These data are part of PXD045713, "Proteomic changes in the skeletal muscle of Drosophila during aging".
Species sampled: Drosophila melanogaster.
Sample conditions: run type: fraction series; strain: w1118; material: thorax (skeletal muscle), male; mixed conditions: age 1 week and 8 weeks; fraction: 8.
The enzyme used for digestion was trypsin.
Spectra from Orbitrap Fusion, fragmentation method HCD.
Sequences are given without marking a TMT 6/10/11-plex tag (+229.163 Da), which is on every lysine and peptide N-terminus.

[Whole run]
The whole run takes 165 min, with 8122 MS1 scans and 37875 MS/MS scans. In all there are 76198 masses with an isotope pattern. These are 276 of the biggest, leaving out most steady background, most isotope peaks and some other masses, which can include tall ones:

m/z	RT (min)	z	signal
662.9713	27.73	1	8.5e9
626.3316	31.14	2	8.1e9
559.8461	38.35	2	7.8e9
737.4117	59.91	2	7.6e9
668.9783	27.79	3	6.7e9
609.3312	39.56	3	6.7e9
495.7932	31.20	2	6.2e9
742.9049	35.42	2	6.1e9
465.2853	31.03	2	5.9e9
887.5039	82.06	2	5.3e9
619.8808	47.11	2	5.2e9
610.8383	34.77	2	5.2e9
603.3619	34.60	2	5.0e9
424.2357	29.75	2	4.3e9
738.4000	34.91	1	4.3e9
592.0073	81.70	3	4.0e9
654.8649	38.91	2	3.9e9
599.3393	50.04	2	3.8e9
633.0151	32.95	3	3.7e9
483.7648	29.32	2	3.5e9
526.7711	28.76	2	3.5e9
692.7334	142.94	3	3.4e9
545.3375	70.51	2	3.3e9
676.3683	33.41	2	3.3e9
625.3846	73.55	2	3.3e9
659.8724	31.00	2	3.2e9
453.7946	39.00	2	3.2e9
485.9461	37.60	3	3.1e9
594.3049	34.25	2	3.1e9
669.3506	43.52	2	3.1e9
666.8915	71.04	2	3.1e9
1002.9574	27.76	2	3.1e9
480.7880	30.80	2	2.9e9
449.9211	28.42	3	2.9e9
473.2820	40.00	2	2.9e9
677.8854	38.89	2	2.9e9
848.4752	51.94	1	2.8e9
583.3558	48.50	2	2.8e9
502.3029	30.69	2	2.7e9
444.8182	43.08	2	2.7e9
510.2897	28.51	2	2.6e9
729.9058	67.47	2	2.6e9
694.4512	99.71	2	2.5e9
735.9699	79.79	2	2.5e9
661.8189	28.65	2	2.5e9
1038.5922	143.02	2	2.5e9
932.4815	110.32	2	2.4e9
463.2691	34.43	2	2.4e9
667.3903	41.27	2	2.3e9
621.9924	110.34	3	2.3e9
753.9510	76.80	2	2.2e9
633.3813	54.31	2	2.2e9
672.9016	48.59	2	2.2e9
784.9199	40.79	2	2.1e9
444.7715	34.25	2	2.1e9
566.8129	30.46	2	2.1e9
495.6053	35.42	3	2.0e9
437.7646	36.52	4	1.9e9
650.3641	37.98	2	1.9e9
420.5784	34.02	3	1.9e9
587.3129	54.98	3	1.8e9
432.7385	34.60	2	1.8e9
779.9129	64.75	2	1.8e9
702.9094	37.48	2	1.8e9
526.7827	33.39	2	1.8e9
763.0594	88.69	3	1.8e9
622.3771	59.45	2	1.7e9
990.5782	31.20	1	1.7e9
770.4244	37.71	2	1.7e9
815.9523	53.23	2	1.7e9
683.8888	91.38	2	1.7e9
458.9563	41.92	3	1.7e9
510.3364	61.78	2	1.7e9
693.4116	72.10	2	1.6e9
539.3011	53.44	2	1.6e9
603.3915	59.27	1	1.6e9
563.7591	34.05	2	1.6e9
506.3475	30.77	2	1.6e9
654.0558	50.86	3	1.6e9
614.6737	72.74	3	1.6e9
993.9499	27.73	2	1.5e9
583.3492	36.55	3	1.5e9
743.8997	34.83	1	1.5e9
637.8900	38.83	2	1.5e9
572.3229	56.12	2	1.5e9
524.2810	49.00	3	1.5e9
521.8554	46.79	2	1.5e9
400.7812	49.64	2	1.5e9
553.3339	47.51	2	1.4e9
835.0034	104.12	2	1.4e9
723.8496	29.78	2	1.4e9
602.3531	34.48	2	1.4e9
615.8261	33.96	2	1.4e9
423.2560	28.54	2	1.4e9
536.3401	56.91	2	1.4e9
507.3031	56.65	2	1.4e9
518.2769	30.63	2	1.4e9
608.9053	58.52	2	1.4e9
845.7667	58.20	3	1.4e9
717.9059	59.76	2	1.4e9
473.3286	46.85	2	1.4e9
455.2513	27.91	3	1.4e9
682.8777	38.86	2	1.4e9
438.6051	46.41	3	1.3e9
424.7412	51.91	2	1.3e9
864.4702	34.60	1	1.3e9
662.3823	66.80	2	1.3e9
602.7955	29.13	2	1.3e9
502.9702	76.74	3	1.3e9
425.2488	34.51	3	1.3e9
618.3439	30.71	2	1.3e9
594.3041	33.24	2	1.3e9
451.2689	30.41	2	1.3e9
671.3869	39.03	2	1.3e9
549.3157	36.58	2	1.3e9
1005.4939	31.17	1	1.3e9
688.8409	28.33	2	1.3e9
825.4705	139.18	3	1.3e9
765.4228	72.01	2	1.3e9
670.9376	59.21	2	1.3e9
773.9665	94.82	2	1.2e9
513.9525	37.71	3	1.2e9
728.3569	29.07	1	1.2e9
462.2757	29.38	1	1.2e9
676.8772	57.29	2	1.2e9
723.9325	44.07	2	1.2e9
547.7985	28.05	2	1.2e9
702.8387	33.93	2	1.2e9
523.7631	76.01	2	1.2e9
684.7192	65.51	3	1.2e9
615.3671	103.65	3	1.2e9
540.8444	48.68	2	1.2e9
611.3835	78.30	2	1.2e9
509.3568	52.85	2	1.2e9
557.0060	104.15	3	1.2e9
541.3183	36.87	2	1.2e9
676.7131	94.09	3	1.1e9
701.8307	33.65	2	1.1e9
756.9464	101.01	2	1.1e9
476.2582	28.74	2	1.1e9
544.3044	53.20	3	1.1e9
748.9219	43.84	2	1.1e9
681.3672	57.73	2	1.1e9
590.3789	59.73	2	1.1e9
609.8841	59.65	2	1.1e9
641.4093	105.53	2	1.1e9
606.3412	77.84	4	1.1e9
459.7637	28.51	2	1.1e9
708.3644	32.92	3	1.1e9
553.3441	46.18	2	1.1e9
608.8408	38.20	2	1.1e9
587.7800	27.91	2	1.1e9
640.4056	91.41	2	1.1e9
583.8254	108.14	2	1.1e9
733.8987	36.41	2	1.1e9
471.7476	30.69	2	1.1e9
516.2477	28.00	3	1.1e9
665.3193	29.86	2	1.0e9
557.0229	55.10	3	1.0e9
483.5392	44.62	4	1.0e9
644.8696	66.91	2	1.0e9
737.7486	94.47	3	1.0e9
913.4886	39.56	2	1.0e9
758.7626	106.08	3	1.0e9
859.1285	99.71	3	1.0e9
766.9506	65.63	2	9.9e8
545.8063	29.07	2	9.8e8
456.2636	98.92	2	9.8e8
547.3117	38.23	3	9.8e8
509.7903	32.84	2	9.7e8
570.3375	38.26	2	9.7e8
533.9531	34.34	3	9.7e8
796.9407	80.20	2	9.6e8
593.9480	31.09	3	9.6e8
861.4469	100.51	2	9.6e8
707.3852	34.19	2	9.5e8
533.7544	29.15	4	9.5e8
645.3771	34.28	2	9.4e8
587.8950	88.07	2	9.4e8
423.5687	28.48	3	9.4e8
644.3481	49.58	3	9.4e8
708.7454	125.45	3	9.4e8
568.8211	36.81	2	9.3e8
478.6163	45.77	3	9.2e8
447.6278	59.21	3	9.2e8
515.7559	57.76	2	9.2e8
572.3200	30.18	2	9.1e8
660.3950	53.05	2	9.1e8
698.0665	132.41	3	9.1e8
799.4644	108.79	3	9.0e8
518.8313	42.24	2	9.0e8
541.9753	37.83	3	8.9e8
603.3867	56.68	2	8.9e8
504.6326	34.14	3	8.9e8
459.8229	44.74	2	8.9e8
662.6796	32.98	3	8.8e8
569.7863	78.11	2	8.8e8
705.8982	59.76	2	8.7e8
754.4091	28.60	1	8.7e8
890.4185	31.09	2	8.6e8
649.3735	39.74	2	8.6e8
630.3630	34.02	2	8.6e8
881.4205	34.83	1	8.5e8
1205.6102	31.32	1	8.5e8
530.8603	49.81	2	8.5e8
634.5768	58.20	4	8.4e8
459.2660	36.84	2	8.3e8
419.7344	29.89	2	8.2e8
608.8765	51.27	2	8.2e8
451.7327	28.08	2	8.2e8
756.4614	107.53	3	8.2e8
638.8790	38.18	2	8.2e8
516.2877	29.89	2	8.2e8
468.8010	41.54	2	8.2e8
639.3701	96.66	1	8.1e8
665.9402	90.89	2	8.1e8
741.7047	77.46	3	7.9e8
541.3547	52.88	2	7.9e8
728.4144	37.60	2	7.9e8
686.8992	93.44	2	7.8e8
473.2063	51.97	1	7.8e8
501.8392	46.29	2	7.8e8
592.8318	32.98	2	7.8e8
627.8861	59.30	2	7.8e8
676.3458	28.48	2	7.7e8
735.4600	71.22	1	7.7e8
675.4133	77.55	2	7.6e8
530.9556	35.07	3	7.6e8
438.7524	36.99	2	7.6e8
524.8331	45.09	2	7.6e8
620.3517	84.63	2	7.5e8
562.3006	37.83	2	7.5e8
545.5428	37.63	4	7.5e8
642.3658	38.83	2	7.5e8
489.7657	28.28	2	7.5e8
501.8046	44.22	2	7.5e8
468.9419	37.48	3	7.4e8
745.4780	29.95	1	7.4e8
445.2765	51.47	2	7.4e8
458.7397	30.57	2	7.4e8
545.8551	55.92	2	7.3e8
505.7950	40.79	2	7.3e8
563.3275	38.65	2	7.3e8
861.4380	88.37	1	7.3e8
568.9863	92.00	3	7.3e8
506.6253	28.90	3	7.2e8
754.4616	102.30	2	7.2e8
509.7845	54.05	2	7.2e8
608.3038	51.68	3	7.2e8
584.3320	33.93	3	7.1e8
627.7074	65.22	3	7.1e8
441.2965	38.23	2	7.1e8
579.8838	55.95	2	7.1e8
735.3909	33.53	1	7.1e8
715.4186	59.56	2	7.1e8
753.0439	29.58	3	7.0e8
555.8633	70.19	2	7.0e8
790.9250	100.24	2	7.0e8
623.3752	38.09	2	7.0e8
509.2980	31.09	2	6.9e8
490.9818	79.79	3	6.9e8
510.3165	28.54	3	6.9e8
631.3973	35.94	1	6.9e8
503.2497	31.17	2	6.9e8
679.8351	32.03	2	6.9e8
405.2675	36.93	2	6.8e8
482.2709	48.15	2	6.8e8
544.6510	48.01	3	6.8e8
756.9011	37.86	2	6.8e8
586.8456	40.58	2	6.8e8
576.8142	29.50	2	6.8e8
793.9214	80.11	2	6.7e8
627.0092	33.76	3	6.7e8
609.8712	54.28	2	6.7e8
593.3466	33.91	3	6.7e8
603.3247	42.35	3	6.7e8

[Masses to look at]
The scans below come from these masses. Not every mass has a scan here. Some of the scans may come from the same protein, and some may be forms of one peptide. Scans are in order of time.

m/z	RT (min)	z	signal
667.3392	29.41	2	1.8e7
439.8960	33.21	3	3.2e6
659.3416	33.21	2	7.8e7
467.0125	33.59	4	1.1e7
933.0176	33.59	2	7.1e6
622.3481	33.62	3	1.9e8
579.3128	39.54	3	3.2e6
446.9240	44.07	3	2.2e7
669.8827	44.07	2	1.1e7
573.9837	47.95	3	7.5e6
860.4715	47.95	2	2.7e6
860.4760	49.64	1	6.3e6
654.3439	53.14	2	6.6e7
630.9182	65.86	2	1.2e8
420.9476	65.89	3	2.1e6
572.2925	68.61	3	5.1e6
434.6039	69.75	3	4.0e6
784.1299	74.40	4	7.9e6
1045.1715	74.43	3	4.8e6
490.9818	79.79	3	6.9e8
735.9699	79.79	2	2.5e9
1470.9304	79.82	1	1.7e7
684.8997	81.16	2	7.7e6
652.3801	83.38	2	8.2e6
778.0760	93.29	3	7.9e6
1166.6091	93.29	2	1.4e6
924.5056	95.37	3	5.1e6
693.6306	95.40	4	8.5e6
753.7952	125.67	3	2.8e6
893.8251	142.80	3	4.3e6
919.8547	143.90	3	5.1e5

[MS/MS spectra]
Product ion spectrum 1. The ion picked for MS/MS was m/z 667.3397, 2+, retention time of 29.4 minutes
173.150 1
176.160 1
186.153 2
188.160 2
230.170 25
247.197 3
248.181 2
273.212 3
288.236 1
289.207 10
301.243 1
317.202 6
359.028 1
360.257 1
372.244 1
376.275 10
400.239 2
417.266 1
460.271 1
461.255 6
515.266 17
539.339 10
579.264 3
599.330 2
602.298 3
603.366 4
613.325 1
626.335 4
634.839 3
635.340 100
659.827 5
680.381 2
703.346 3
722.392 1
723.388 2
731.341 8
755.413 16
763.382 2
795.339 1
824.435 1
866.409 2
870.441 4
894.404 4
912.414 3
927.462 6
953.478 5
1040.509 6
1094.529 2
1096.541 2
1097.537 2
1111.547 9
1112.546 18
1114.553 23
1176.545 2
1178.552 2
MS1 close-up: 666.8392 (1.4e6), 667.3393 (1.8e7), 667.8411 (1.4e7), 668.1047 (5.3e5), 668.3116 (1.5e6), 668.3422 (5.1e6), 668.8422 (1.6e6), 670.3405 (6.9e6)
Peak identities: cleaved tag (230.170), a1 (289.207), b1 (317.202), y1 (376.275), b2-64 (400.239), b3-64 (515.266), y2 (539.339), b3 (579.264), b4-64 (602.298), precursor-64^2 (635.340), b5-64 (731.341), y4 (755.413), b5 (795.339), y5 (870.441), b6-64 (894.404), y6-64 (953.478)
Call: SM(+15.99)DSEYK
Conf.: high
Source protein: Stretchin-Mlck, isoform U (Strn-Mlck, A0A0B4KG35)

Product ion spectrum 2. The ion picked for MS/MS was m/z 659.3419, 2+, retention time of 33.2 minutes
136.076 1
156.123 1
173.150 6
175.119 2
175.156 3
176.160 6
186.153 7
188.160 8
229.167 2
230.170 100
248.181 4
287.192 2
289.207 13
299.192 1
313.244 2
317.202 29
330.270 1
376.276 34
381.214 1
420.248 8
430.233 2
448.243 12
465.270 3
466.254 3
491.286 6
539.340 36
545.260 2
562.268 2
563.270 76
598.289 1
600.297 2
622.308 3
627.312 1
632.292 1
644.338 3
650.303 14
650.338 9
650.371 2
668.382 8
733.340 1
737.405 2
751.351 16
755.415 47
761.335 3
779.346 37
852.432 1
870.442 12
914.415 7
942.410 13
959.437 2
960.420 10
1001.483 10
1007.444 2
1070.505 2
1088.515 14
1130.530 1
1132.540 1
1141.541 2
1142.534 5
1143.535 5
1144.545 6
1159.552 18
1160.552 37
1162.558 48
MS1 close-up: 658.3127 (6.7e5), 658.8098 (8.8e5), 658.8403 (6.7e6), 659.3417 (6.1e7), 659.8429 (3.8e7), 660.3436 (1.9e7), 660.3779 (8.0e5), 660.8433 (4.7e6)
Against scan 1, this peptide measures about 16.00 Da lighter. The peaks in common include that scan's b1, y1, y2, y4 and y5. Moved by the same mass: that scan's b3 to 563.270, b5 to 779.346.
Peak identities: immonium Y (136.076), cleaved tag (230.170), a1 (289.207), b1 (317.202), y1 (376.276), a2 (420.248), b2-18 (430.233), b2 (448.243), y2 (539.340), b3-18 (545.260), b3 (563.270), a4 (622.308), b4-18 (632.292), b4 (650.303), precursor-18^2 (650.338), y3-18 (650.371), y3 (668.382), y4-18 (737.405), a5 (751.351), y4 (755.415), b5-18 (761.335), b5 (779.346), y5-18 (852.432), y5 (870.442), a6 (914.415), b6 (942.410), y6 (1001.483)
Call: SMDSEYK
Conf.: high
Source protein: Stretchin-Mlck, isoform U (Strn-Mlck, A0A0B4KG35)

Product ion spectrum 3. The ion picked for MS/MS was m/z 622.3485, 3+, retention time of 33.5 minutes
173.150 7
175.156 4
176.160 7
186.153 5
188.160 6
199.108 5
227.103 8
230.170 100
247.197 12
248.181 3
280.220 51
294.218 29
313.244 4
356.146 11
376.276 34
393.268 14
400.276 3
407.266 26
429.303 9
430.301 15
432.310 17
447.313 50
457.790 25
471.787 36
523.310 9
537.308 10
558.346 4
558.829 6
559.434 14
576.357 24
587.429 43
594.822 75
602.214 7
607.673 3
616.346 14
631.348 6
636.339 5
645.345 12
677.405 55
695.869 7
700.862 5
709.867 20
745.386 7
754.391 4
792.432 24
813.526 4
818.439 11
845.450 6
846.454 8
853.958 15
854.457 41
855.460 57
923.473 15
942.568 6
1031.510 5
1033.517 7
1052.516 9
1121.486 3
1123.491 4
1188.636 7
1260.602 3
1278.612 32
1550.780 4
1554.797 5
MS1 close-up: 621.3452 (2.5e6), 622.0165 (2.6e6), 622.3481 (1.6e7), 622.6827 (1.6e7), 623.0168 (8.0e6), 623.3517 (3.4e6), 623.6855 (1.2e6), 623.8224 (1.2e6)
Peak identities: internal PE-28 (199.108), internal PE (227.103), cleaved tag (230.170), b1^2 (294.218), internal PEE (356.146), y1 (376.276), b3^2 (407.266), y2-18 (429.303), y2 (447.313), b4^2 (471.787), b5^2 (537.308), y3-18 (558.346), a1 (559.434), y3 (576.357), b1 (587.429), b6^2 (594.822), internal PEEMD (602.214), precursor-18^3 (616.346), b7-18^2 (636.339), b7^2 (645.345), y4 (677.405), b8-18^2 (700.862), b8^2 (709.867), b9^2 (745.386), y5 (792.432), b3 (813.526), y6 (923.473), b4 (942.568), y7 (1052.516), b6 (1188.636), y9-18 (1260.602), y9 (1278.612)
Call: KPEEMDTEAK
Conf.: high
Source protein: Stretchin-Mlck, isoform U (Strn-Mlck, A0A0B4KG35)

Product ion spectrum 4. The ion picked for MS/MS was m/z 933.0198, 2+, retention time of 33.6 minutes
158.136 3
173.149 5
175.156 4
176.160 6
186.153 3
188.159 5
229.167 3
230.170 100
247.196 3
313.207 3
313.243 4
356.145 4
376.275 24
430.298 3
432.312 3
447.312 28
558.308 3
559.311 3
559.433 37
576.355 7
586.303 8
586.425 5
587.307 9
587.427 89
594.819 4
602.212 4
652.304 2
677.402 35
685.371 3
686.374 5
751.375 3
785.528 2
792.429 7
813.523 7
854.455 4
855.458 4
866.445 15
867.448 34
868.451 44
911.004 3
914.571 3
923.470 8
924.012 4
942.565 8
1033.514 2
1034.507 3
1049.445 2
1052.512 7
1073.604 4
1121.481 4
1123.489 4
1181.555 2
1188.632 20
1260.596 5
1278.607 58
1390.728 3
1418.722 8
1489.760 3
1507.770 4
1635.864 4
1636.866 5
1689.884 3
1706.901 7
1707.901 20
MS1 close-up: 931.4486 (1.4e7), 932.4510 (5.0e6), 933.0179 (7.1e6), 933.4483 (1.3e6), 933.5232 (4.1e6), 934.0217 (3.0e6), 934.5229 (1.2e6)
Same neutral mass as scan 3, in a different charge state and at about the same time. The peaks in common include scan 3's y1, y2, y3, y4, y5, y6, y7 and y9.
Peak identities: cleaved tag (230.170), internal PEE (356.145), y1 (376.275), y2 (447.312), a1 (559.433), y3 (576.355), b6-17^2 (586.303), b1 (587.427), b6^2 (594.819), internal PEEMD (602.212), y4 (677.402), a3 (785.528), y5 (792.429), b3 (813.523), a4 (914.571), y6 (923.470), precursor-18^2 (924.012), b4 (942.565), y7-18 (1034.507), y7 (1052.512), b5 (1073.604), y8 (1181.555), b6 (1188.632), y9-18 (1260.596), y9 (1278.607), a8 (1390.728), b8 (1418.722), b9 (1489.760)
Call: KPEEMDTEAK
Conf.: high
Source protein: Stretchin-Mlck, isoform U (Strn-Mlck, A0A0B4KG35)

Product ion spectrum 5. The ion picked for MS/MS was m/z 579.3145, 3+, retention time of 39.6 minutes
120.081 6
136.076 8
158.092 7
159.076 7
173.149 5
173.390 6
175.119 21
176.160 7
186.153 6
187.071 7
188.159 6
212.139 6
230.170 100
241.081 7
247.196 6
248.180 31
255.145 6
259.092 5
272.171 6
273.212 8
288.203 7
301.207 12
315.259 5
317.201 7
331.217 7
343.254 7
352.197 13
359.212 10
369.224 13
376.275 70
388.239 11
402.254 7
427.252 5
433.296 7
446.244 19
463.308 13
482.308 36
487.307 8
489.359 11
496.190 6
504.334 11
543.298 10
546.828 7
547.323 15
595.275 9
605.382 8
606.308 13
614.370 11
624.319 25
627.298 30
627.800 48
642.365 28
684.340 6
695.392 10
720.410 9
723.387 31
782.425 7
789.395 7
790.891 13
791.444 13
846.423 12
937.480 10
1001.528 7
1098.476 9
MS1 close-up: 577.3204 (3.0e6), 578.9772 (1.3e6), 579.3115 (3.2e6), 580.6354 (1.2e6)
Peak identities: cleaved tag (230.170), b1 (317.201), y4-17^2 (352.197), y1 (376.275), b2 (446.244), y2-17 (487.307), y2 (504.334), b3 (543.298), y3 (605.382), a4 (614.370), b4 (642.365), y4 (720.410), b6-64 (782.425), b5 (789.395), y5 (791.444), b6 (846.423)
Call: SEPVM(+15.99)GVADTQK
Conf.: high
Source protein: Stretchin-Mlck, isoform U (Strn-Mlck, A0A0B4KG35)

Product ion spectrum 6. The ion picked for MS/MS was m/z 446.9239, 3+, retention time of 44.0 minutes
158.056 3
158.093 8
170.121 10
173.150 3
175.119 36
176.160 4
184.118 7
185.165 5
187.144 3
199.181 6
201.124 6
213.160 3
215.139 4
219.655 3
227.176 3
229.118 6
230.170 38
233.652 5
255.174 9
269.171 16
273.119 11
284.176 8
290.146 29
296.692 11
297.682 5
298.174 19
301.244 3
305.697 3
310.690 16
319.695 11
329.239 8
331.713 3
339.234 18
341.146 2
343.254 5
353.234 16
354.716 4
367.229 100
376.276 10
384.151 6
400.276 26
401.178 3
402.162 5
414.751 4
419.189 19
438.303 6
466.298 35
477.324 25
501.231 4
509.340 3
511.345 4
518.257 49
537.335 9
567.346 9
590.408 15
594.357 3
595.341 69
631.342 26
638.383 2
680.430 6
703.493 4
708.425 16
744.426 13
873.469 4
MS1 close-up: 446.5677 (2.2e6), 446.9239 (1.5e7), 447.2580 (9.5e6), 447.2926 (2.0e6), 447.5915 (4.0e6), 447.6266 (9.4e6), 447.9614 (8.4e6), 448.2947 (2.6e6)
Peak identities: y1-17 (158.093), y1 (175.119), b1^2 (184.118), internal IV-28 (185.165), internal LI-28 (199.181), internal VE-28 (201.124), internal IV (213.160), internal LI (227.176), internal VE (229.118), cleaved tag (230.170), b2^2 (233.652), y2-17 (273.119), y2 (290.146), b3^2 (298.174), a1 (339.234), b4^2 (354.716), b1 (367.229), y3-18 (401.178), y3-17 (402.162), y3 (419.189), a2 (438.303), b2 (466.298), y4-17 (501.231), y4 (518.257), a3 (567.346), b3 (595.341), y5 (631.342), a4 (680.430), b4 (708.425), y6 (744.426), y7 (873.469)
Call: HVELIVEDR
Conf.: high
Source protein: Stretchin-Mlck, isoform U (Strn-Mlck, A0A0B4KG35)
Probably mixed in: VAHTLITK [z=3] - y1 (376.276), b2 (400.276), y2 (477.324), b3 (537.335), y3 (590.408), b4 (638.383), y4 (703.493)

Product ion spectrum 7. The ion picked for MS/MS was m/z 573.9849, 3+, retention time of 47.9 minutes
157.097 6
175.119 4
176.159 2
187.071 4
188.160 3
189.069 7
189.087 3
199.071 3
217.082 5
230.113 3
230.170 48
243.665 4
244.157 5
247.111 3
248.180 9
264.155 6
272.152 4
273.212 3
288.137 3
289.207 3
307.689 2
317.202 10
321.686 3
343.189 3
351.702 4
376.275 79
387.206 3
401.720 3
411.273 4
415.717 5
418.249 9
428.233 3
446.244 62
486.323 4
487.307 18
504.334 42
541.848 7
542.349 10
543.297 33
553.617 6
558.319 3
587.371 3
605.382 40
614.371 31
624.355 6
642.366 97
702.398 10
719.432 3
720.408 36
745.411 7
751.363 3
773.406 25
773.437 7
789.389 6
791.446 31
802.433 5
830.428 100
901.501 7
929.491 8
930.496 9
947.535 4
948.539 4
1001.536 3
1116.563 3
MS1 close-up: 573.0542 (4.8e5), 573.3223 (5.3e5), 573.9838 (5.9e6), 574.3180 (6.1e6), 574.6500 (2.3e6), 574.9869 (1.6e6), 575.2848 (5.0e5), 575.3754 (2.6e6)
Relative to scan 5, the neutral mass is about 15.99 Da lighter. Recurring here: scan 5's b2, b3, b4, y1, y2, y3, y4 and y5. Shifted by that mass: that scan's b5 to 773.406, b6 to 830.428.
Peak identities: internal GV (157.097), internal AD (187.071), internal MG (189.069), internal DT-28 (189.087), internal DT-18 (199.071), internal DT (217.082), internal TQ (230.113), cleaved tag (230.170), y2-17^2 (244.157), internal VMG (288.137), a1 (289.207), b1 (317.202), y4-18^2 (351.702), y1 (376.275), internal VMGV (387.206), a2 (418.249), b2-18 (428.233), b2 (446.244), y2-18 (486.323), y2-17 (487.307), y2 (504.334), b3 (543.297), y3-18 (587.371), y3 (605.382), a4 (614.371), b4-18 (624.355), b4 (642.366), y4-18 (702.398), y4 (720.408), a5 (745.411), b5 (773.406), y5-18 (773.437), y5 (791.446), a6 (802.433), b6 (830.428), a7 (901.501), b7 (929.491), b7 isotope (930.496), y7 (947.535), y7 isotope (948.539)
Call: SEPVMGVADTQK
Conf.: high
Source protein: Stretchin-Mlck, isoform U (Strn-Mlck, A0A0B4KG35)

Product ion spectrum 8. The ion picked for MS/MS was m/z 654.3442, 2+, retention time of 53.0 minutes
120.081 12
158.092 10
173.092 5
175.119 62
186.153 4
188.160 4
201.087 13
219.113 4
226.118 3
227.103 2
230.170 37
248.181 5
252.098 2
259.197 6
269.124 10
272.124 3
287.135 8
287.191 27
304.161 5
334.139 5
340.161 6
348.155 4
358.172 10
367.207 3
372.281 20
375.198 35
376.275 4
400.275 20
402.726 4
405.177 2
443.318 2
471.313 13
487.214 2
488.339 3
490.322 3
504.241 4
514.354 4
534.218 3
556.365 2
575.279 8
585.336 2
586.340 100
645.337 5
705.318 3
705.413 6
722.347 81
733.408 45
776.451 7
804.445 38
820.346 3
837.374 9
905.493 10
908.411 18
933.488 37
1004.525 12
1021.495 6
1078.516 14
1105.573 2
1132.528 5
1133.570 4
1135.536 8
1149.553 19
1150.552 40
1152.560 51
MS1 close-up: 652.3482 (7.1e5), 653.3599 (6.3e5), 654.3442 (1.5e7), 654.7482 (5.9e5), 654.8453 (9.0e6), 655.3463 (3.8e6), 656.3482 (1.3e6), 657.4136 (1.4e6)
Peak identities: immonium F (120.081), y1-17 (158.092), internal AE-28 (173.092), y1 (175.119), internal AE (201.087), internal FA (219.113), cleaved tag (230.170), a1 (259.197), internal AEA (272.124), y2-17 (287.135), b1 (287.191), y2 (304.161), internal ADF (334.139), internal FAE (348.155), y3-17 (358.172), a2 (372.281), y3 (375.198), b2 (400.275), internal ADFA (405.177), a3 (443.318), b3 (471.313), y4-17 (487.214), y4 (504.241), y5 (575.279), b4 (586.340), precursor-18^2 (645.337), y6-17 (705.318), a5 (705.413), y6 (722.347), b5 (733.408), a6 (776.451), b6 (804.445), y7-17 (820.346), y7 (837.374), a7 (905.493), y8 (908.411), b7 (933.488), b8 (1004.525), y9 (1021.495), a9 (1105.573), b9 (1133.570)
Call: GIADFAEAER
Conf.: high
Source protein: RE66761p (Tom70, Q8MT29)

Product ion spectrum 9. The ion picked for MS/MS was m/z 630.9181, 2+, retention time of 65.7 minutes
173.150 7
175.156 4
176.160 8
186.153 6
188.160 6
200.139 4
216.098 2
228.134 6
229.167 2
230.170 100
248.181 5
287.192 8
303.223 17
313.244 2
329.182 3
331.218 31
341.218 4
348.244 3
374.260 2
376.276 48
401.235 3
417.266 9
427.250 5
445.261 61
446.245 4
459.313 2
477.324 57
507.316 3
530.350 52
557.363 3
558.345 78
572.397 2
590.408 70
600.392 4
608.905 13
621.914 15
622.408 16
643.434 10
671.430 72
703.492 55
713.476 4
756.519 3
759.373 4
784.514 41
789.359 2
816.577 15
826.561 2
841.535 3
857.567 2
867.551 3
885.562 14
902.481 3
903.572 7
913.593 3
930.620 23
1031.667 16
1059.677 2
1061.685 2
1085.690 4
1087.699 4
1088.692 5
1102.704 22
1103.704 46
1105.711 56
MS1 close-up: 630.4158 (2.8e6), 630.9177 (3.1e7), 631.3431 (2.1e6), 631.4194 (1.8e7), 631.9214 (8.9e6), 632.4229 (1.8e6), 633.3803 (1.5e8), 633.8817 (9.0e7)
Peak identities: internal NI-28 (200.139), internal NI (228.134), cleaved tag (230.170), a1 (303.223), b1 (331.218), internal NII (341.218), y1 (376.276), a2 (417.266), b2-18 (427.250), b2 (445.261), y2-18 (459.313), y2 (477.324), a3 (530.350), b3 (558.345), y3-18 (572.397), y3 (590.408), precursor-18^2 (621.914), precursor-17^2 (622.408), a4 (643.434), b4 (671.430), y4 (703.492), a5 (756.519), b5 (784.514), y5 (816.577), a6 (857.567), b6-18 (867.551), b6 (885.562), y6-17 (913.593), y6 (930.620)
Call: TNIILTK
Conf.: high
Source protein: Stretchin-Mlck, isoform U (Strn-Mlck, A0A0B4KG35)

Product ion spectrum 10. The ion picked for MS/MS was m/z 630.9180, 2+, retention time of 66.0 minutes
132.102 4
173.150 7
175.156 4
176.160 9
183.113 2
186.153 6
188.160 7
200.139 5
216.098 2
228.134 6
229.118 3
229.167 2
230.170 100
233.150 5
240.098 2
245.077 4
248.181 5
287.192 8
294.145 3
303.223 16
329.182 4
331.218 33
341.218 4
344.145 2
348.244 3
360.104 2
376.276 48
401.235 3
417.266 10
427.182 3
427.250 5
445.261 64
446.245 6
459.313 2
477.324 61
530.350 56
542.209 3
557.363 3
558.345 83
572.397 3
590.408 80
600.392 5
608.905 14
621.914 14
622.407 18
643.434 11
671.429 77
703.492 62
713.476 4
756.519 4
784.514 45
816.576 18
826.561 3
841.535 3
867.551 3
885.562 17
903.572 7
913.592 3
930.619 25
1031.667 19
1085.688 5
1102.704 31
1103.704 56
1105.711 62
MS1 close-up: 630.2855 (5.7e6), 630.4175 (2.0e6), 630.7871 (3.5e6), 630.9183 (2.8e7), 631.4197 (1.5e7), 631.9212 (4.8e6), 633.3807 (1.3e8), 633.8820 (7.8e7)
Same precursor as scan 9 and at about the same time. Shared peaks include scan 9's b5, b6, y1, y2, y3, y4, y5 and y6.
Peak identities: internal NI-28 (200.139), internal NI (228.134), cleaved tag (230.170), a1 (303.223), b1 (331.218), internal NII (341.218), y1 (376.276), a2 (417.266), b2-18 (427.250), b2 (445.261), y2-18 (459.313), y2 (477.324), a3 (530.350), b3 (558.345), y3-18 (572.397), y3 (590.408), precursor-18^2 (621.914), precursor-17^2 (622.407), a4 (643.434), b4 (671.429), y4 (703.492), a5 (756.519), b5 (784.514), y5 (816.576), b6-18 (867.551), b6 (885.562), y6-17 (913.592), y6 (930.619)
Call: TNIILTK
Conf.: high
Source protein: Stretchin-Mlck, isoform U (Strn-Mlck, A0A0B4KG35)

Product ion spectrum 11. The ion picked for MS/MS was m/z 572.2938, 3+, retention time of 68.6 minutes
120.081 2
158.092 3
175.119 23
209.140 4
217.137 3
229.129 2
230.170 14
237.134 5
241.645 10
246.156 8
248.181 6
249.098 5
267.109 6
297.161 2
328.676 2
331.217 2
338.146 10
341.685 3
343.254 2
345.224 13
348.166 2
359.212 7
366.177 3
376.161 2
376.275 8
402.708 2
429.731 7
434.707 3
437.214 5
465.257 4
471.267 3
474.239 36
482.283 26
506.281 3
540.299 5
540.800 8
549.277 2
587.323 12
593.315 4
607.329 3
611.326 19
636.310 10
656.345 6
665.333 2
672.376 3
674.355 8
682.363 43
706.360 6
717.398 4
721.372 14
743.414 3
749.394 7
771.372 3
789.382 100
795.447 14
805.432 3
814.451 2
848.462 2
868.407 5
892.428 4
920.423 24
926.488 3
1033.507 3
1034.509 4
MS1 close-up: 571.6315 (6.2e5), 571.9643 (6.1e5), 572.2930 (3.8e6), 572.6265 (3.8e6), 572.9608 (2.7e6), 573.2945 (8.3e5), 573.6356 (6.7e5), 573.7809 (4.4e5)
Peak identities: y1-17 (158.092), y1 (175.119), internal HV-28 (209.140), y2-17 (229.129), cleaved tag (230.170), internal HV (237.134), y4^2 (241.645), y2 (246.156), internal EH-18 (249.098), internal EH (267.109), y5-18^2 (297.161), a1 (331.217), internal AEH (338.146), y6^2 (341.685), y3 (345.224), internal EHV-18 (348.166), b1 (359.212), internal EHV (366.177), internal AEHV (437.214), y4-17 (465.257), b2 (474.239), y4 (482.283), b3 (587.323), y5-18 (593.315), y5 (611.326), b4-18 (656.345), y6-17 (665.333), b4 (674.355), y6 (682.363), b5-18 (771.372), b5 (789.382), y7 (795.447), a6 (892.428), b6 (920.423), y8 (926.488), b7 (1033.507)
Call: EDLSDMLAEHVAR
Conf.: high
Source protein: LD45152p (Sf3b2, Q9VQK7)

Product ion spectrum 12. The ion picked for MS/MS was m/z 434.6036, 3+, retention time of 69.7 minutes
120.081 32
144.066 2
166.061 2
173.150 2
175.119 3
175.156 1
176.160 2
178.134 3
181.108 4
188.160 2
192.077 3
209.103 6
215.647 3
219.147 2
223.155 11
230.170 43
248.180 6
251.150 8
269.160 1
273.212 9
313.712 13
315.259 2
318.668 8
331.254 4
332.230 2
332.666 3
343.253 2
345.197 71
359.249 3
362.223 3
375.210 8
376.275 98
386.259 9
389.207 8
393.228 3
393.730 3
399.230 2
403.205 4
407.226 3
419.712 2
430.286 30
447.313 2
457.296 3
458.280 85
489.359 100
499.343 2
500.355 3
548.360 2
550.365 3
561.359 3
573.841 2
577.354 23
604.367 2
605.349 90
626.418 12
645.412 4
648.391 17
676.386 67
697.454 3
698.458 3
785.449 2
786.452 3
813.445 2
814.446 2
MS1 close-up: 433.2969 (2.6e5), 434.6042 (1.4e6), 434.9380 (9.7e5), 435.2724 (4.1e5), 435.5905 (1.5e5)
Peak identities: immonium F (120.081), internal AH-28 (181.108), internal AH (209.103), internal HL-28 (223.155), cleaved tag (230.170), internal HL (251.150), y3^2 (313.712), b1 (345.197), y1-17 (359.249), y1 (376.275), b5^2 (407.226), a2 (430.286), b2 (458.280), y2 (489.359), a3 (577.354), b3 (605.349), y3 (626.418), a4 (648.391), b4 (676.386), y4 (697.454), a5 (785.449), b5 (813.445)
Call: DIFAHLK
Conf.: high
Source protein: Carboxylic ester hydrolase (alpha-Est8, Q8MRB9)

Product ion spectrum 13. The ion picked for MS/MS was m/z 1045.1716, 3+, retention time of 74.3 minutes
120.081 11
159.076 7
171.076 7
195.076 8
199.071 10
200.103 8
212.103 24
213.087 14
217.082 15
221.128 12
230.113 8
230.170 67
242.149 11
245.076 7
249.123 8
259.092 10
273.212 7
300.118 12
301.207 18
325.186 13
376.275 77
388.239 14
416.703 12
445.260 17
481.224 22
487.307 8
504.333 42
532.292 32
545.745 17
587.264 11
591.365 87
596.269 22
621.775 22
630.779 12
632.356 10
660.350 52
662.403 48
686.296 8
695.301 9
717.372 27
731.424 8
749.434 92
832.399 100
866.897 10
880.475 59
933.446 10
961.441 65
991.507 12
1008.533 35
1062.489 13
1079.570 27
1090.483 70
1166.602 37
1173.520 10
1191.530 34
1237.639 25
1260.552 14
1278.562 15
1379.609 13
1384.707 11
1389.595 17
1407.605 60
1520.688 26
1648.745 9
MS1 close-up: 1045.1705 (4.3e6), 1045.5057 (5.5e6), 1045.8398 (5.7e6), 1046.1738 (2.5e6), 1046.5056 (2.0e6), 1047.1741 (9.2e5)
Peak identities: immonium F (120.081), internal AS (159.076), internal SE-18 (199.071), internal AQ (200.103), internal QT-18 (212.103), internal SE (217.082), internal TF-28 (221.128), internal QT (230.113), cleaved tag (230.170), internal LQ (242.149), internal DE (245.076), internal TF (249.123), internal EE (259.092), a1 (273.212), b1 (301.207), y1 (376.275), b2 (388.239), b3 (445.260), y2-17 (487.307), y2 (504.333), b4 (532.292), y3 (591.365), a5 (632.356), b5 (660.350), y4 (662.403), b6 (717.372), y5-18 (731.424), y5 (749.434), b7 (832.399), y6 (880.475), a8 (933.446), b8 (961.441), y7-17 (991.507), y7 (1008.533), a9 (1062.489), y8 (1079.570), b9 (1090.483), y9 (1166.602), b10-18 (1173.520), b10 (1191.530), y10 (1237.639), b11-18 (1260.552), b11 (1278.562), a12 (1379.609), y11 (1384.707), b12-18 (1389.595), b12 (1407.605), b13 (1520.688), b14 (1648.745)
Call: ASGSQGDEETSELQTFASAQMSASQK
Conf.: high
Source protein: Stretchin-Mlck, isoform U (Strn-Mlck, A0A0B4KG35)

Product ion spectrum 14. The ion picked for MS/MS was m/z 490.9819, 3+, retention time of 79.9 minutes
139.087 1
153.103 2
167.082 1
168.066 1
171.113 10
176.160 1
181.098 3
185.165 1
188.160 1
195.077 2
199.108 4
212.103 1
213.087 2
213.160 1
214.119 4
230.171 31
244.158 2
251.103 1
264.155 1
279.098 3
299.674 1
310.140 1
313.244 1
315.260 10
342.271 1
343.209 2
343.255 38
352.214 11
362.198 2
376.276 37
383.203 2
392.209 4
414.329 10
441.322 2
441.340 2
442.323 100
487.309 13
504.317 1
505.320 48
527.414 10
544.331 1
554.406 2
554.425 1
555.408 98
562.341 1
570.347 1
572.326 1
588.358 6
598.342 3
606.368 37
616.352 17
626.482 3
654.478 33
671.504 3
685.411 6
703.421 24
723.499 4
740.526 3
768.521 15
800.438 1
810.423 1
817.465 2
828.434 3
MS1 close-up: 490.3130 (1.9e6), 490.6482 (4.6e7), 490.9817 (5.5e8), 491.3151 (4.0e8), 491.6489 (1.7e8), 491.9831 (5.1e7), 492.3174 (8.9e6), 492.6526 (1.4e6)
Peak identities: internal PT-28 (171.113), internal PT-18 (181.098), internal VI-28 (185.165), internal PT (199.108), internal NP (212.103), internal VI (213.160), internal VN (214.119), cleaved tag (230.171), y2-18^2 (244.158), a1 (315.260), y4-18^2 (343.209), b1 (343.255), y4^2 (352.214), y1 (376.276), a2 (414.329), b2 (442.323), y2-18 (487.309), y2 (505.320), a3 (527.414), b3 (555.408), y3-18 (588.358), y3 (606.368), a4 (626.482), b4 (654.478), y4-18 (685.411), y4 (703.421), a5 (740.526), b5 (768.521), y5-17 (800.438), y5 (817.465)
Call: LVIVNPTEK
Conf.: high
Source protein: Stretchin-Mlck, isoform U (Strn-Mlck, A0A0B4KG35)

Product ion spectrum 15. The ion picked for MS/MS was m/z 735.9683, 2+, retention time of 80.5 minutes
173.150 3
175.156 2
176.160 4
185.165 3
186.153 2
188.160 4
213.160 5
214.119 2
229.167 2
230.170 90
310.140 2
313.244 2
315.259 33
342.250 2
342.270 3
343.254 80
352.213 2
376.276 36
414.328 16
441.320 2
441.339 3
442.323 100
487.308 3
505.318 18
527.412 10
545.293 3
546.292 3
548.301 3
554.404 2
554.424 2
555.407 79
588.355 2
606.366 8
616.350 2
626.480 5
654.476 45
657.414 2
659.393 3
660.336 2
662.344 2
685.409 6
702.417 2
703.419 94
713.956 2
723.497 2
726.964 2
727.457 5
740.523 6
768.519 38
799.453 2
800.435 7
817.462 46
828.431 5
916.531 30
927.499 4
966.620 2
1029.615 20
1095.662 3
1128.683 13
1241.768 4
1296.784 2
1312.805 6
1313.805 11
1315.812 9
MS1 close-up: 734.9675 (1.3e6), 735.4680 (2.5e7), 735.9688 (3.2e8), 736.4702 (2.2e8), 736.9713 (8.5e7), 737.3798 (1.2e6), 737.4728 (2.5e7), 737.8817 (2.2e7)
Same neutral mass as scan 14, at another charge. The peaks in common include scan 14's b4, b5, y1, y2, y3, y4, y4^2 and y5.
Peak identities: internal VI-28 (185.165), internal VI (213.160), internal VN (214.119), cleaved tag (230.170), a1 (315.259), b1 (343.254), y4^2 (352.213), y1 (376.276), a2 (414.328), b2 (442.323), y2-18 (487.308), y2 (505.318), a3 (527.412), b3 (555.407), y3-18 (588.355), y3 (606.366), a4 (626.480), b4 (654.476), y4-18 (685.409), y4 (703.419), precursor-18^2 (726.964), precursor-17^2 (727.457), a5 (740.523), b5 (768.519), y5-18 (799.453), y5-17 (800.435), y5 (817.462), y6 (916.531), b7 (966.620), y7 (1029.615), b8 (1095.662), y8 (1128.683)
Call: LVIVNPTEK
Conf.: high
Source protein: Stretchin-Mlck, isoform U (Strn-Mlck, A0A0B4KG35)

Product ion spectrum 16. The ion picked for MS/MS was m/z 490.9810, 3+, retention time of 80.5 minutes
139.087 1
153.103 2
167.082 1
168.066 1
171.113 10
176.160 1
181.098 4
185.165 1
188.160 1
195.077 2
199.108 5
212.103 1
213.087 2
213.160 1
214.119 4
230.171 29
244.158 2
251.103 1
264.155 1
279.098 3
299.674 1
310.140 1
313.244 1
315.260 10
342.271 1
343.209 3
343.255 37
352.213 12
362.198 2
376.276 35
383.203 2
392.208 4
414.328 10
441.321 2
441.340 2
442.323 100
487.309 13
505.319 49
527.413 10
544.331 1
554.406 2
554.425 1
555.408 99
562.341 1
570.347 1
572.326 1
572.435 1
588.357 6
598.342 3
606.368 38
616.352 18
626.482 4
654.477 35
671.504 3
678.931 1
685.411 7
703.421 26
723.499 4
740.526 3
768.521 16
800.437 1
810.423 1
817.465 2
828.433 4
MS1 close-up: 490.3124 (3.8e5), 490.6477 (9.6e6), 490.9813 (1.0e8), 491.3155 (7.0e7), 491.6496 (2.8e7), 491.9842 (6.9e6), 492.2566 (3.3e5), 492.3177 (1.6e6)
Same neutral mass as scan 15, at another charge and at about the same time. Recurring here: scan 15's b4, b5, y1, y2, y3, y4, y4^2 and y5.
Peak identities: internal PT-28 (171.113), internal PT-18 (181.098), internal VI-28 (185.165), internal PT (199.108), internal NP (212.103), internal VI (213.160), internal VN (214.119), cleaved tag (230.171), y2-18^2 (244.158), a1 (315.260), y4-18^2 (343.209), b1 (343.255), y4^2 (352.213), y1 (376.276), a2 (414.328), b2 (442.323), y2-18 (487.309), y2 (505.319), a3 (527.413), b3 (555.408), y3-18 (588.357), y3 (606.368), a4 (626.482), b4 (654.477), y4-18 (685.411), y4 (703.421), a5 (740.526), b5 (768.521), y5-17 (800.437), y5 (817.465)
Call: LVIVNPTEK
Conf.: high
Source protein: Stretchin-Mlck, isoform U (Strn-Mlck, A0A0B4KG35)

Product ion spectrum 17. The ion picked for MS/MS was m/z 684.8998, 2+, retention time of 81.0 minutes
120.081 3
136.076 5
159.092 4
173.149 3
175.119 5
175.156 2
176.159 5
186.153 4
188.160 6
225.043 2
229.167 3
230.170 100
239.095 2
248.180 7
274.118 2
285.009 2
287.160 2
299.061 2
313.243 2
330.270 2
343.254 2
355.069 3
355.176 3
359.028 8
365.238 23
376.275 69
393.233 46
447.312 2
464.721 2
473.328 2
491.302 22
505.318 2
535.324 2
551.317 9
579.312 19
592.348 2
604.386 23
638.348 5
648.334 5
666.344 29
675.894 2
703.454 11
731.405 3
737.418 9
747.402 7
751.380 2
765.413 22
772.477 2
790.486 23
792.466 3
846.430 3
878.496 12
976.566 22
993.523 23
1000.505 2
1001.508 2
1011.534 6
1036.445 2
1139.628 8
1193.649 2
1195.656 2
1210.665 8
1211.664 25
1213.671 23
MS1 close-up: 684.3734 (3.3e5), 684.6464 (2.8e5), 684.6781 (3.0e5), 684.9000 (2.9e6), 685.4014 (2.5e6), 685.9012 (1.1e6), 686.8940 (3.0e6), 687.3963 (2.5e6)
Peak identities: immonium Y (136.076), immonium W (159.092), cleaved tag (230.170), internal WS (274.118), a1 (365.238), y1 (376.275), b1 (393.233), y2 (491.302), a2 (551.317), b2 (579.312), y3 (604.386), a3 (638.348), b3-18 (648.334), b3 (666.344), precursor-18^2 (675.894), y4 (703.454), a4 (737.418), b4-18 (747.402), b4 (765.413), y5-18 (772.477), y5 (790.486), b5 (878.496), y6 (976.566), b6 (993.523)
Call: YWSVIDK
Conf.: high
Source protein: Acetyl-coenzyme A synthetase (AcCoAS, Q9VP61)

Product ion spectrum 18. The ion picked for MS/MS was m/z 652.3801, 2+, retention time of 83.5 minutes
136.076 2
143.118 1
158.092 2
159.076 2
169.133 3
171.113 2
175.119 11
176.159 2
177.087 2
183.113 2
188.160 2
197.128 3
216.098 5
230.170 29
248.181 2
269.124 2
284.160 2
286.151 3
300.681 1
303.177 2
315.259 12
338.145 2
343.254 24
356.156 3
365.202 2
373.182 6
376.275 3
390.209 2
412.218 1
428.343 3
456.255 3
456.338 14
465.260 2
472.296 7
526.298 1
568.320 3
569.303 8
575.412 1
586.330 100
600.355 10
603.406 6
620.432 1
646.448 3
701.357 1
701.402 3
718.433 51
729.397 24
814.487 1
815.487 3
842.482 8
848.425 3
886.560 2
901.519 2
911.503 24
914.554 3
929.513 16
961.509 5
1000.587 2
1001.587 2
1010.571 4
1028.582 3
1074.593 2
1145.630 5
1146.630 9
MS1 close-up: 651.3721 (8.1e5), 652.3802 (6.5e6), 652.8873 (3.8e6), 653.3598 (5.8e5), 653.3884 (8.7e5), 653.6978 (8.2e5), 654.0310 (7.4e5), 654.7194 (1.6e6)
Peak identities: y1-17 (158.092), internal PV-28 (169.133), y1 (175.119), internal PV (197.128), internal SQ (216.098), cleaved tag (230.170), internal PVS (284.160), y2-17 (286.151), y2 (303.177), a1 (315.259), b1 (343.254), y3-17 (373.182), y3 (390.209), internal PVSQ (412.218), a2 (428.343), b2 (456.338), y5-18 (568.320), y5-17 (569.303), a3 (575.412), y5 (586.330), b3 (603.406), y6 (701.357), b4 (718.433), b5 (815.487), y7 (848.425), a6 (886.560), b6 (914.554), y8 (961.509), b7 (1001.587)
Call: LIFDPVSQR
Conf.: high
Source protein: PHAF1 protein CG7083 (CG7083, Q9VSH9)

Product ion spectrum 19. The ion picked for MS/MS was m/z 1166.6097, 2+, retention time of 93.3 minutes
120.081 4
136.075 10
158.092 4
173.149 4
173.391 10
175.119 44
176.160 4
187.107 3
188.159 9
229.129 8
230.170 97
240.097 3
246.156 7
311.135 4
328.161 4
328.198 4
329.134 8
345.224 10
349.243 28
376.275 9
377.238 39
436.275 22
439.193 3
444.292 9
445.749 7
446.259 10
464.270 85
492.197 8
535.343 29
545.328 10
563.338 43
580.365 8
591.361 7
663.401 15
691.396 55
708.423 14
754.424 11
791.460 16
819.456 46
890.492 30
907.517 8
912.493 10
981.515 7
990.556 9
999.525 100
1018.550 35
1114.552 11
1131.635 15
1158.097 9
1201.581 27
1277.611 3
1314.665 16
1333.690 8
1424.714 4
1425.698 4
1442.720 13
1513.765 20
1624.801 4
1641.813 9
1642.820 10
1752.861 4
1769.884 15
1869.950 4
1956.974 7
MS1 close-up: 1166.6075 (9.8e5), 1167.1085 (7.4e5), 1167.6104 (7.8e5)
Peak identities: immonium F (120.081), immonium Y (136.075), y1-17 (158.092), y1 (175.119), internal SV (187.107), y2-17 (229.129), cleaved tag (230.170), y2 (246.156), internal QQA (328.161), y3-17 (328.198), y3 (345.224), a1 (349.243), b1 (377.238), a2 (436.275), y4 (444.292), b2-18 (446.259), b2 (464.270), a3 (535.343), b3-18 (545.328), b3 (563.338), y5 (591.361), a4 (663.401), b4 (691.396), y6 (754.424), a5 (791.460), b5 (819.456), b6 (890.492), y8 (912.493), y9-18 (981.515), a7 (990.556), y9 (999.525), b7 (1018.550), y10 (1114.552), b8 (1131.635), precursor-17^2 (1158.097), y11 (1201.581), y12 (1314.665), b10 (1333.690), y13-18 (1424.714), y13-17 (1425.698), y13 (1442.720), y14 (1513.765), y15-17 (1624.801), y15 (1641.813), y15 isotope (1642.820), y16-17 (1752.861), y16 (1769.884)
Call: FSVQQAQISDSGTYFVVAR
Conf.: high
Source protein: Stretchin-Mlck, isoform U (Strn-Mlck, A0A0B4KG35)

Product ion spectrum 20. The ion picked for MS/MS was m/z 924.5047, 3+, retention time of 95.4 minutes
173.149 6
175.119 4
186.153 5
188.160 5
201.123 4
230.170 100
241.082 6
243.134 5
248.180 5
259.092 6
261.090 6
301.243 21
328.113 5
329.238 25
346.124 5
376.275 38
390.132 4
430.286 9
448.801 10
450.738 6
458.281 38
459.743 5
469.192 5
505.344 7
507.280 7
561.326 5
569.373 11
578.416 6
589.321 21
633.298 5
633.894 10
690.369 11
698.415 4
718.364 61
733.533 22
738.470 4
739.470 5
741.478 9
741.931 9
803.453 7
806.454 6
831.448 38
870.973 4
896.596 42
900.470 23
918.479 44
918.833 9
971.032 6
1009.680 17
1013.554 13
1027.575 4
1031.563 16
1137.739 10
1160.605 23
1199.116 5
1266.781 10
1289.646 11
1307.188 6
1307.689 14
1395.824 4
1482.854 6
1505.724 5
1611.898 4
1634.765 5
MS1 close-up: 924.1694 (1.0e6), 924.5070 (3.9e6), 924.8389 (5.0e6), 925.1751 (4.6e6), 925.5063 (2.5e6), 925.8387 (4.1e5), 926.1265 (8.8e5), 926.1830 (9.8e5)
Peak identities: internal LS (201.123), cleaved tag (230.170), internal EE-18 (241.082), internal EL (243.134), internal EE (259.092), internal EM (261.090), a1 (301.243), internal EES-18 (328.113), b1 (329.238), internal EES (346.124), y1 (376.275), internal EME (390.132), a2 (430.286), y3^2 (448.801), b2 (458.281), y4^2 (505.344), a3 (561.326), y5^2 (569.373), b3 (589.321), y6^2 (633.894), a4 (690.369), y7^2 (698.415), b4 (718.364), y2 (733.533), y8^2 (741.931), a5 (803.453), y9^2 (806.454), b5 (831.448), y10^2 (870.973), y3 (896.596), b6-18 (900.470), b6 (918.479), precursor-17^3 (918.833), y12^2 (971.032), y4 (1009.680), b7-18 (1013.554), y13^2 (1027.575), b7 (1031.563), y5 (1137.739), b8 (1160.605), y6 (1266.781), b9 (1289.646), y7 (1395.824), y8 (1482.854), b11 (1505.724), y9 (1611.898), b12 (1634.765)
Call: VEMELSLEESEEQIYKK
Conf.: high
Source protein: Stretchin-Mlck, isoform U (Strn-Mlck, A0A0B4KG35)

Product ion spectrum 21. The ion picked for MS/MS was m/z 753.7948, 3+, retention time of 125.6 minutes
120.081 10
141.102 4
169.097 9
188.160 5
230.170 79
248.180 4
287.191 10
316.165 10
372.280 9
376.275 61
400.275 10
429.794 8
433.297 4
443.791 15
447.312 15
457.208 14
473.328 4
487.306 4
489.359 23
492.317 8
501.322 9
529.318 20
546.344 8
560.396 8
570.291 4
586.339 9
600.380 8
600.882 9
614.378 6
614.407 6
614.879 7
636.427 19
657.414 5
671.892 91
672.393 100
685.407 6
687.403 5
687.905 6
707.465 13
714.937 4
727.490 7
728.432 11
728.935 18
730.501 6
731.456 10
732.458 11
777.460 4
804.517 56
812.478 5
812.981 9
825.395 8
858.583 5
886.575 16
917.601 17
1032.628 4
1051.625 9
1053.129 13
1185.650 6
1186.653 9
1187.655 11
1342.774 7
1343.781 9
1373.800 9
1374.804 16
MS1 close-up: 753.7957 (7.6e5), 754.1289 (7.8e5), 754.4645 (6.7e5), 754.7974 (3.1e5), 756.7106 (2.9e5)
Peak identities: immonium F (120.081), internal PA-28 (141.102), internal PA (169.097), cleaved tag (230.170), b1 (287.191), internal PAF (316.165), a2 (372.280), y1 (376.275), b2 (400.275), b4^2 (443.791), internal PPFD (457.208), internal EK (487.306), y2 (489.359), b5^2 (492.317), a3 (501.322), b3 (529.318), internal PPFDL (570.291), b7^2 (614.378), b7^2 isotope (614.879), y3 (636.427), b8^2 (671.892), b8^2 isotope (672.393), y10^2 (687.403), y10^2 isotope (687.905), y4 (707.465), b9^2 (728.432), b9^2 isotope (728.935), y5 (804.517), b11^2 (812.478), b11^2 isotope (812.981), a4 (858.583), b4 (886.575), y6 (917.601), y7 (1032.628), b8 (1342.774), b8 isotope (1343.781), y10 (1373.800), y10 isotope (1374.804)
Call: GIEKPPFDLPAFIK
Conf.: high
Source protein: LD45152p (Sf3b2, Q9VQK7)
Probably mixed in: LASIISAEGDAEAAGLLAK [z=3] - y2 (447.312), y3 (560.396), b4 (614.407), b5 (727.490), y5 (730.501), b10 (1186.653)

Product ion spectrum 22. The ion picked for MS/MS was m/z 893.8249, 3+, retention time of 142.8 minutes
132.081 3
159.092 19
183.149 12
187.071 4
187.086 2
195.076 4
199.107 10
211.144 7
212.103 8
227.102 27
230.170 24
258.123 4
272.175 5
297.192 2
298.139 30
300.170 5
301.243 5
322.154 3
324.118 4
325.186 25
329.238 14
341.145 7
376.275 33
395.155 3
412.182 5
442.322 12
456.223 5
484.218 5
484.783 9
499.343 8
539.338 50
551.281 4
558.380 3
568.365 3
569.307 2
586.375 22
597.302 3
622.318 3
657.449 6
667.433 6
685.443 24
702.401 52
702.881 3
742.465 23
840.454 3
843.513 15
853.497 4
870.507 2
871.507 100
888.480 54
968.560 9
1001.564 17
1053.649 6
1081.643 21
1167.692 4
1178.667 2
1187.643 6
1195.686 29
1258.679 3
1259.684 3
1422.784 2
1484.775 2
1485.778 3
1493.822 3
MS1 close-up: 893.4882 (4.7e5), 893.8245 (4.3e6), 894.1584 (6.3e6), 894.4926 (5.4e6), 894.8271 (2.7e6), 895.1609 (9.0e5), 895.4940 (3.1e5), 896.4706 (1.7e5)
Peak identities: immonium W (159.092), internal PI-28 (183.149), internal GE (187.071), internal EP-28 (199.107), internal PI (211.144), internal NP (212.103), internal EP (227.102), cleaved tag (230.170), internal AW (258.123), internal WL-28 (272.175), internal PEA (298.139), internal WL (300.170), a1 (301.243), internal PIN (325.186), b1 (329.238), internal NPE (341.145), y1 (376.275), internal NPEA (412.182), b2 (442.322), internal PEAW (484.218), b3 (499.343), y2 (539.338), internal PINPE (551.281), a4 (558.380), b4-18 (568.365), b4 (586.375), internal PEAWL (597.302), internal PINPEA (622.318), a5 (657.449), b5-18 (667.433), b5 (685.443), y3 (702.401), b6 (742.465), a7 (843.513), b7-18 (853.497), b7 (871.507), y4 (888.480), b8 (968.560), y5 (1001.564), a9 (1053.649), b9 (1081.643), a10 (1167.692), b10-17 (1178.667), y6 (1187.643), b10 (1195.686), y7 (1258.679), y7 isotope (1259.684), y9 (1484.775), y9 isotope (1485.778)
Call: VLGSVGEPINPEAWLWYYK
Conf.: high
Source protein: Acetyl-coenzyme A synthetase (AcCoAS, Q9VP61)

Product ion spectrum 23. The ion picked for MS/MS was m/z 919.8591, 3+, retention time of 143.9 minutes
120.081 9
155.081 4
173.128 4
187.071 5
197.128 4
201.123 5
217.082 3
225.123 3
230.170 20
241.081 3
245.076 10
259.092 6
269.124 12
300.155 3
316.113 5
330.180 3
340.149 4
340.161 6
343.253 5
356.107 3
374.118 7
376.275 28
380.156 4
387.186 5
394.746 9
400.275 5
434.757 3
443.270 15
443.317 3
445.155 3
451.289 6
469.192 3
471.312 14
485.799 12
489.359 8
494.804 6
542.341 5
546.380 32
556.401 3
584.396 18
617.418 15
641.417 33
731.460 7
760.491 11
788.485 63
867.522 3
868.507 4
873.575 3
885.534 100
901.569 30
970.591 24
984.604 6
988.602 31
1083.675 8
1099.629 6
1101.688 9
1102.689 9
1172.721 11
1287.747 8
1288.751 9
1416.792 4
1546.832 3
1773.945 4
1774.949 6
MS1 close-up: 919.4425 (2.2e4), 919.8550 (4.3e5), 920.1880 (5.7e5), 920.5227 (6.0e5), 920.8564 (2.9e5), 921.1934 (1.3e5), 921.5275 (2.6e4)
Peak identities: immonium F (120.081), internal PG (155.081), internal LS-28 (173.128), internal AD (187.071), internal VP (197.128), internal LS (201.123), internal DE-28 (217.082), cleaved tag (230.170), internal EE-18 (241.081), internal DE (245.076), internal EE (259.092), internal PGN (269.124), internal LAD (300.155), internal ADE (316.113), internal PGNA (340.161), b1 (343.253), internal DEE-18 (356.107), internal DEE (374.118), y1 (376.275), internal SLAD (387.186), y6^2 (394.746), b2 (400.275), y7-17^2 (434.757), y7^2 (443.270), a3 (443.317), internal ADEE (445.155), b3 (471.312), y2 (489.359), y3 (546.380), a4 (556.401), b4 (584.396), y4 (617.418), b5 (641.417), y5 (731.460), a6 (760.491), b6 (788.485), y7-17 (868.507), a7 (873.575), y7 (885.534), b7 (901.569), b8-18 (970.591), y8 (984.604), b8 (988.602), b9-18 (1083.675), y9 (1099.629), b9 (1101.688), b9 isotope (1102.689), b10 (1172.721), b11 (1287.747), b11 isotope (1288.751), b12 (1416.792), b15 (1773.945), b15 isotope (1774.949)
Call: LGALGFLSLADEELDVPGNAGLK
Conf.: fairly high
Source protein: Carboxylic ester hydrolase (alpha-Est8, Q8MRB9)

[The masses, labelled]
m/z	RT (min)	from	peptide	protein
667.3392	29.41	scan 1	SM(+15.99)DSEYK	Strn-Mlck
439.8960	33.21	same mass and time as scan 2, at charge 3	SMDSEYK	Strn-Mlck
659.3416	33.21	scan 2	SMDSEYK	Strn-Mlck
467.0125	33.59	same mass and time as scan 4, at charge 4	KPEEMDTEAK	Strn-Mlck
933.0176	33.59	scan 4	KPEEMDTEAK	Strn-Mlck
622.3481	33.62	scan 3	KPEEMDTEAK	Strn-Mlck
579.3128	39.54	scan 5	SEPVM(+15.99)GVADTQK	Strn-Mlck
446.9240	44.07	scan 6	HVELIVEDR	Strn-Mlck
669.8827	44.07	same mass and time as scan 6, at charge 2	HVELIVEDR	Strn-Mlck
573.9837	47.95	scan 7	SEPVMGVADTQK	Strn-Mlck
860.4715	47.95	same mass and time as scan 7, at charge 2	SEPVMGVADTQK	Strn-Mlck
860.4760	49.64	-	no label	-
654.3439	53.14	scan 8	GIADFAEAER	Tom70
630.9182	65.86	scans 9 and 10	TNIILTK	Strn-Mlck
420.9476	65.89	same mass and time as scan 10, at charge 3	TNIILTK	Strn-Mlck
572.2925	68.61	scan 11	EDLSDMLAEHVAR	Sf3b2
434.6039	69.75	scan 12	DIFAHLK	alpha-Est8
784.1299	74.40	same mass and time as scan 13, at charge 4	ASGSQGDEETSELQTFASAQMSASQK	Strn-Mlck
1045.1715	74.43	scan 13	ASGSQGDEETSELQTFASAQMSASQK	Strn-Mlck
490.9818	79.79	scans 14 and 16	LVIVNPTEK	Strn-Mlck
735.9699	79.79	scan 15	LVIVNPTEK	Strn-Mlck
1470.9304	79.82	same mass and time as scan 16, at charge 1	LVIVNPTEK	Strn-Mlck
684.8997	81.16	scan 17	YWSVIDK	AcCoAS
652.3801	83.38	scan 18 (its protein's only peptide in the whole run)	LIFDPVSQR	CG7083 (rests on one peptide)
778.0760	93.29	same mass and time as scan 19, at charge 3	FSVQQAQISDSGTYFVVAR	Strn-Mlck
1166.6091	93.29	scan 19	FSVQQAQISDSGTYFVVAR	Strn-Mlck
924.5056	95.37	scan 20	VEMELSLEESEEQIYKK	Strn-Mlck
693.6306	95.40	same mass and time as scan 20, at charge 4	VEMELSLEESEEQIYKK	Strn-Mlck
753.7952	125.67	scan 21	GIEKPPFDLPAFIK	Sf3b2
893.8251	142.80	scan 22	VLGSVGEPINPEAWLWYYK	AcCoAS
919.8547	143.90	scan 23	LGALGFLSLADEELDVPGNAGLK	alpha-Est8

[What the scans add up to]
- Scans 1, 2, 3, 4, 5, 6, 7, 9, 10, 13, 14, 15, 16, 19 and 20: 9 peptides of Stretchin-Mlck, isoform U (Strn-Mlck, A0A0B4KG35). These scans cover residues 122-130, 921-946, 1244-1260, 1375-1386, 2478-2484, 2696-2705, 5282-5288, 5943-5951 and 6155-6173 of its 8255 residues.
- Scans 11 and 21: 2 peptides of LD45152p (Sf3b2, Q9VQK7). These scans cover residues 366-379 and 713-725 of its 749 residues.
- Scans 12 and 23: 2 peptides of Carboxylic ester hydrolase (alpha-Est8, Q8MRB9). These scans cover residues 167-189 and 278-284 of its 574 residues.
- Scans 17 and 22: 2 peptides of Acetyl-coenzyme A synthetase (AcCoAS, Q9VP61). These scans cover residues 363-369 and 403-421 of its 670 residues.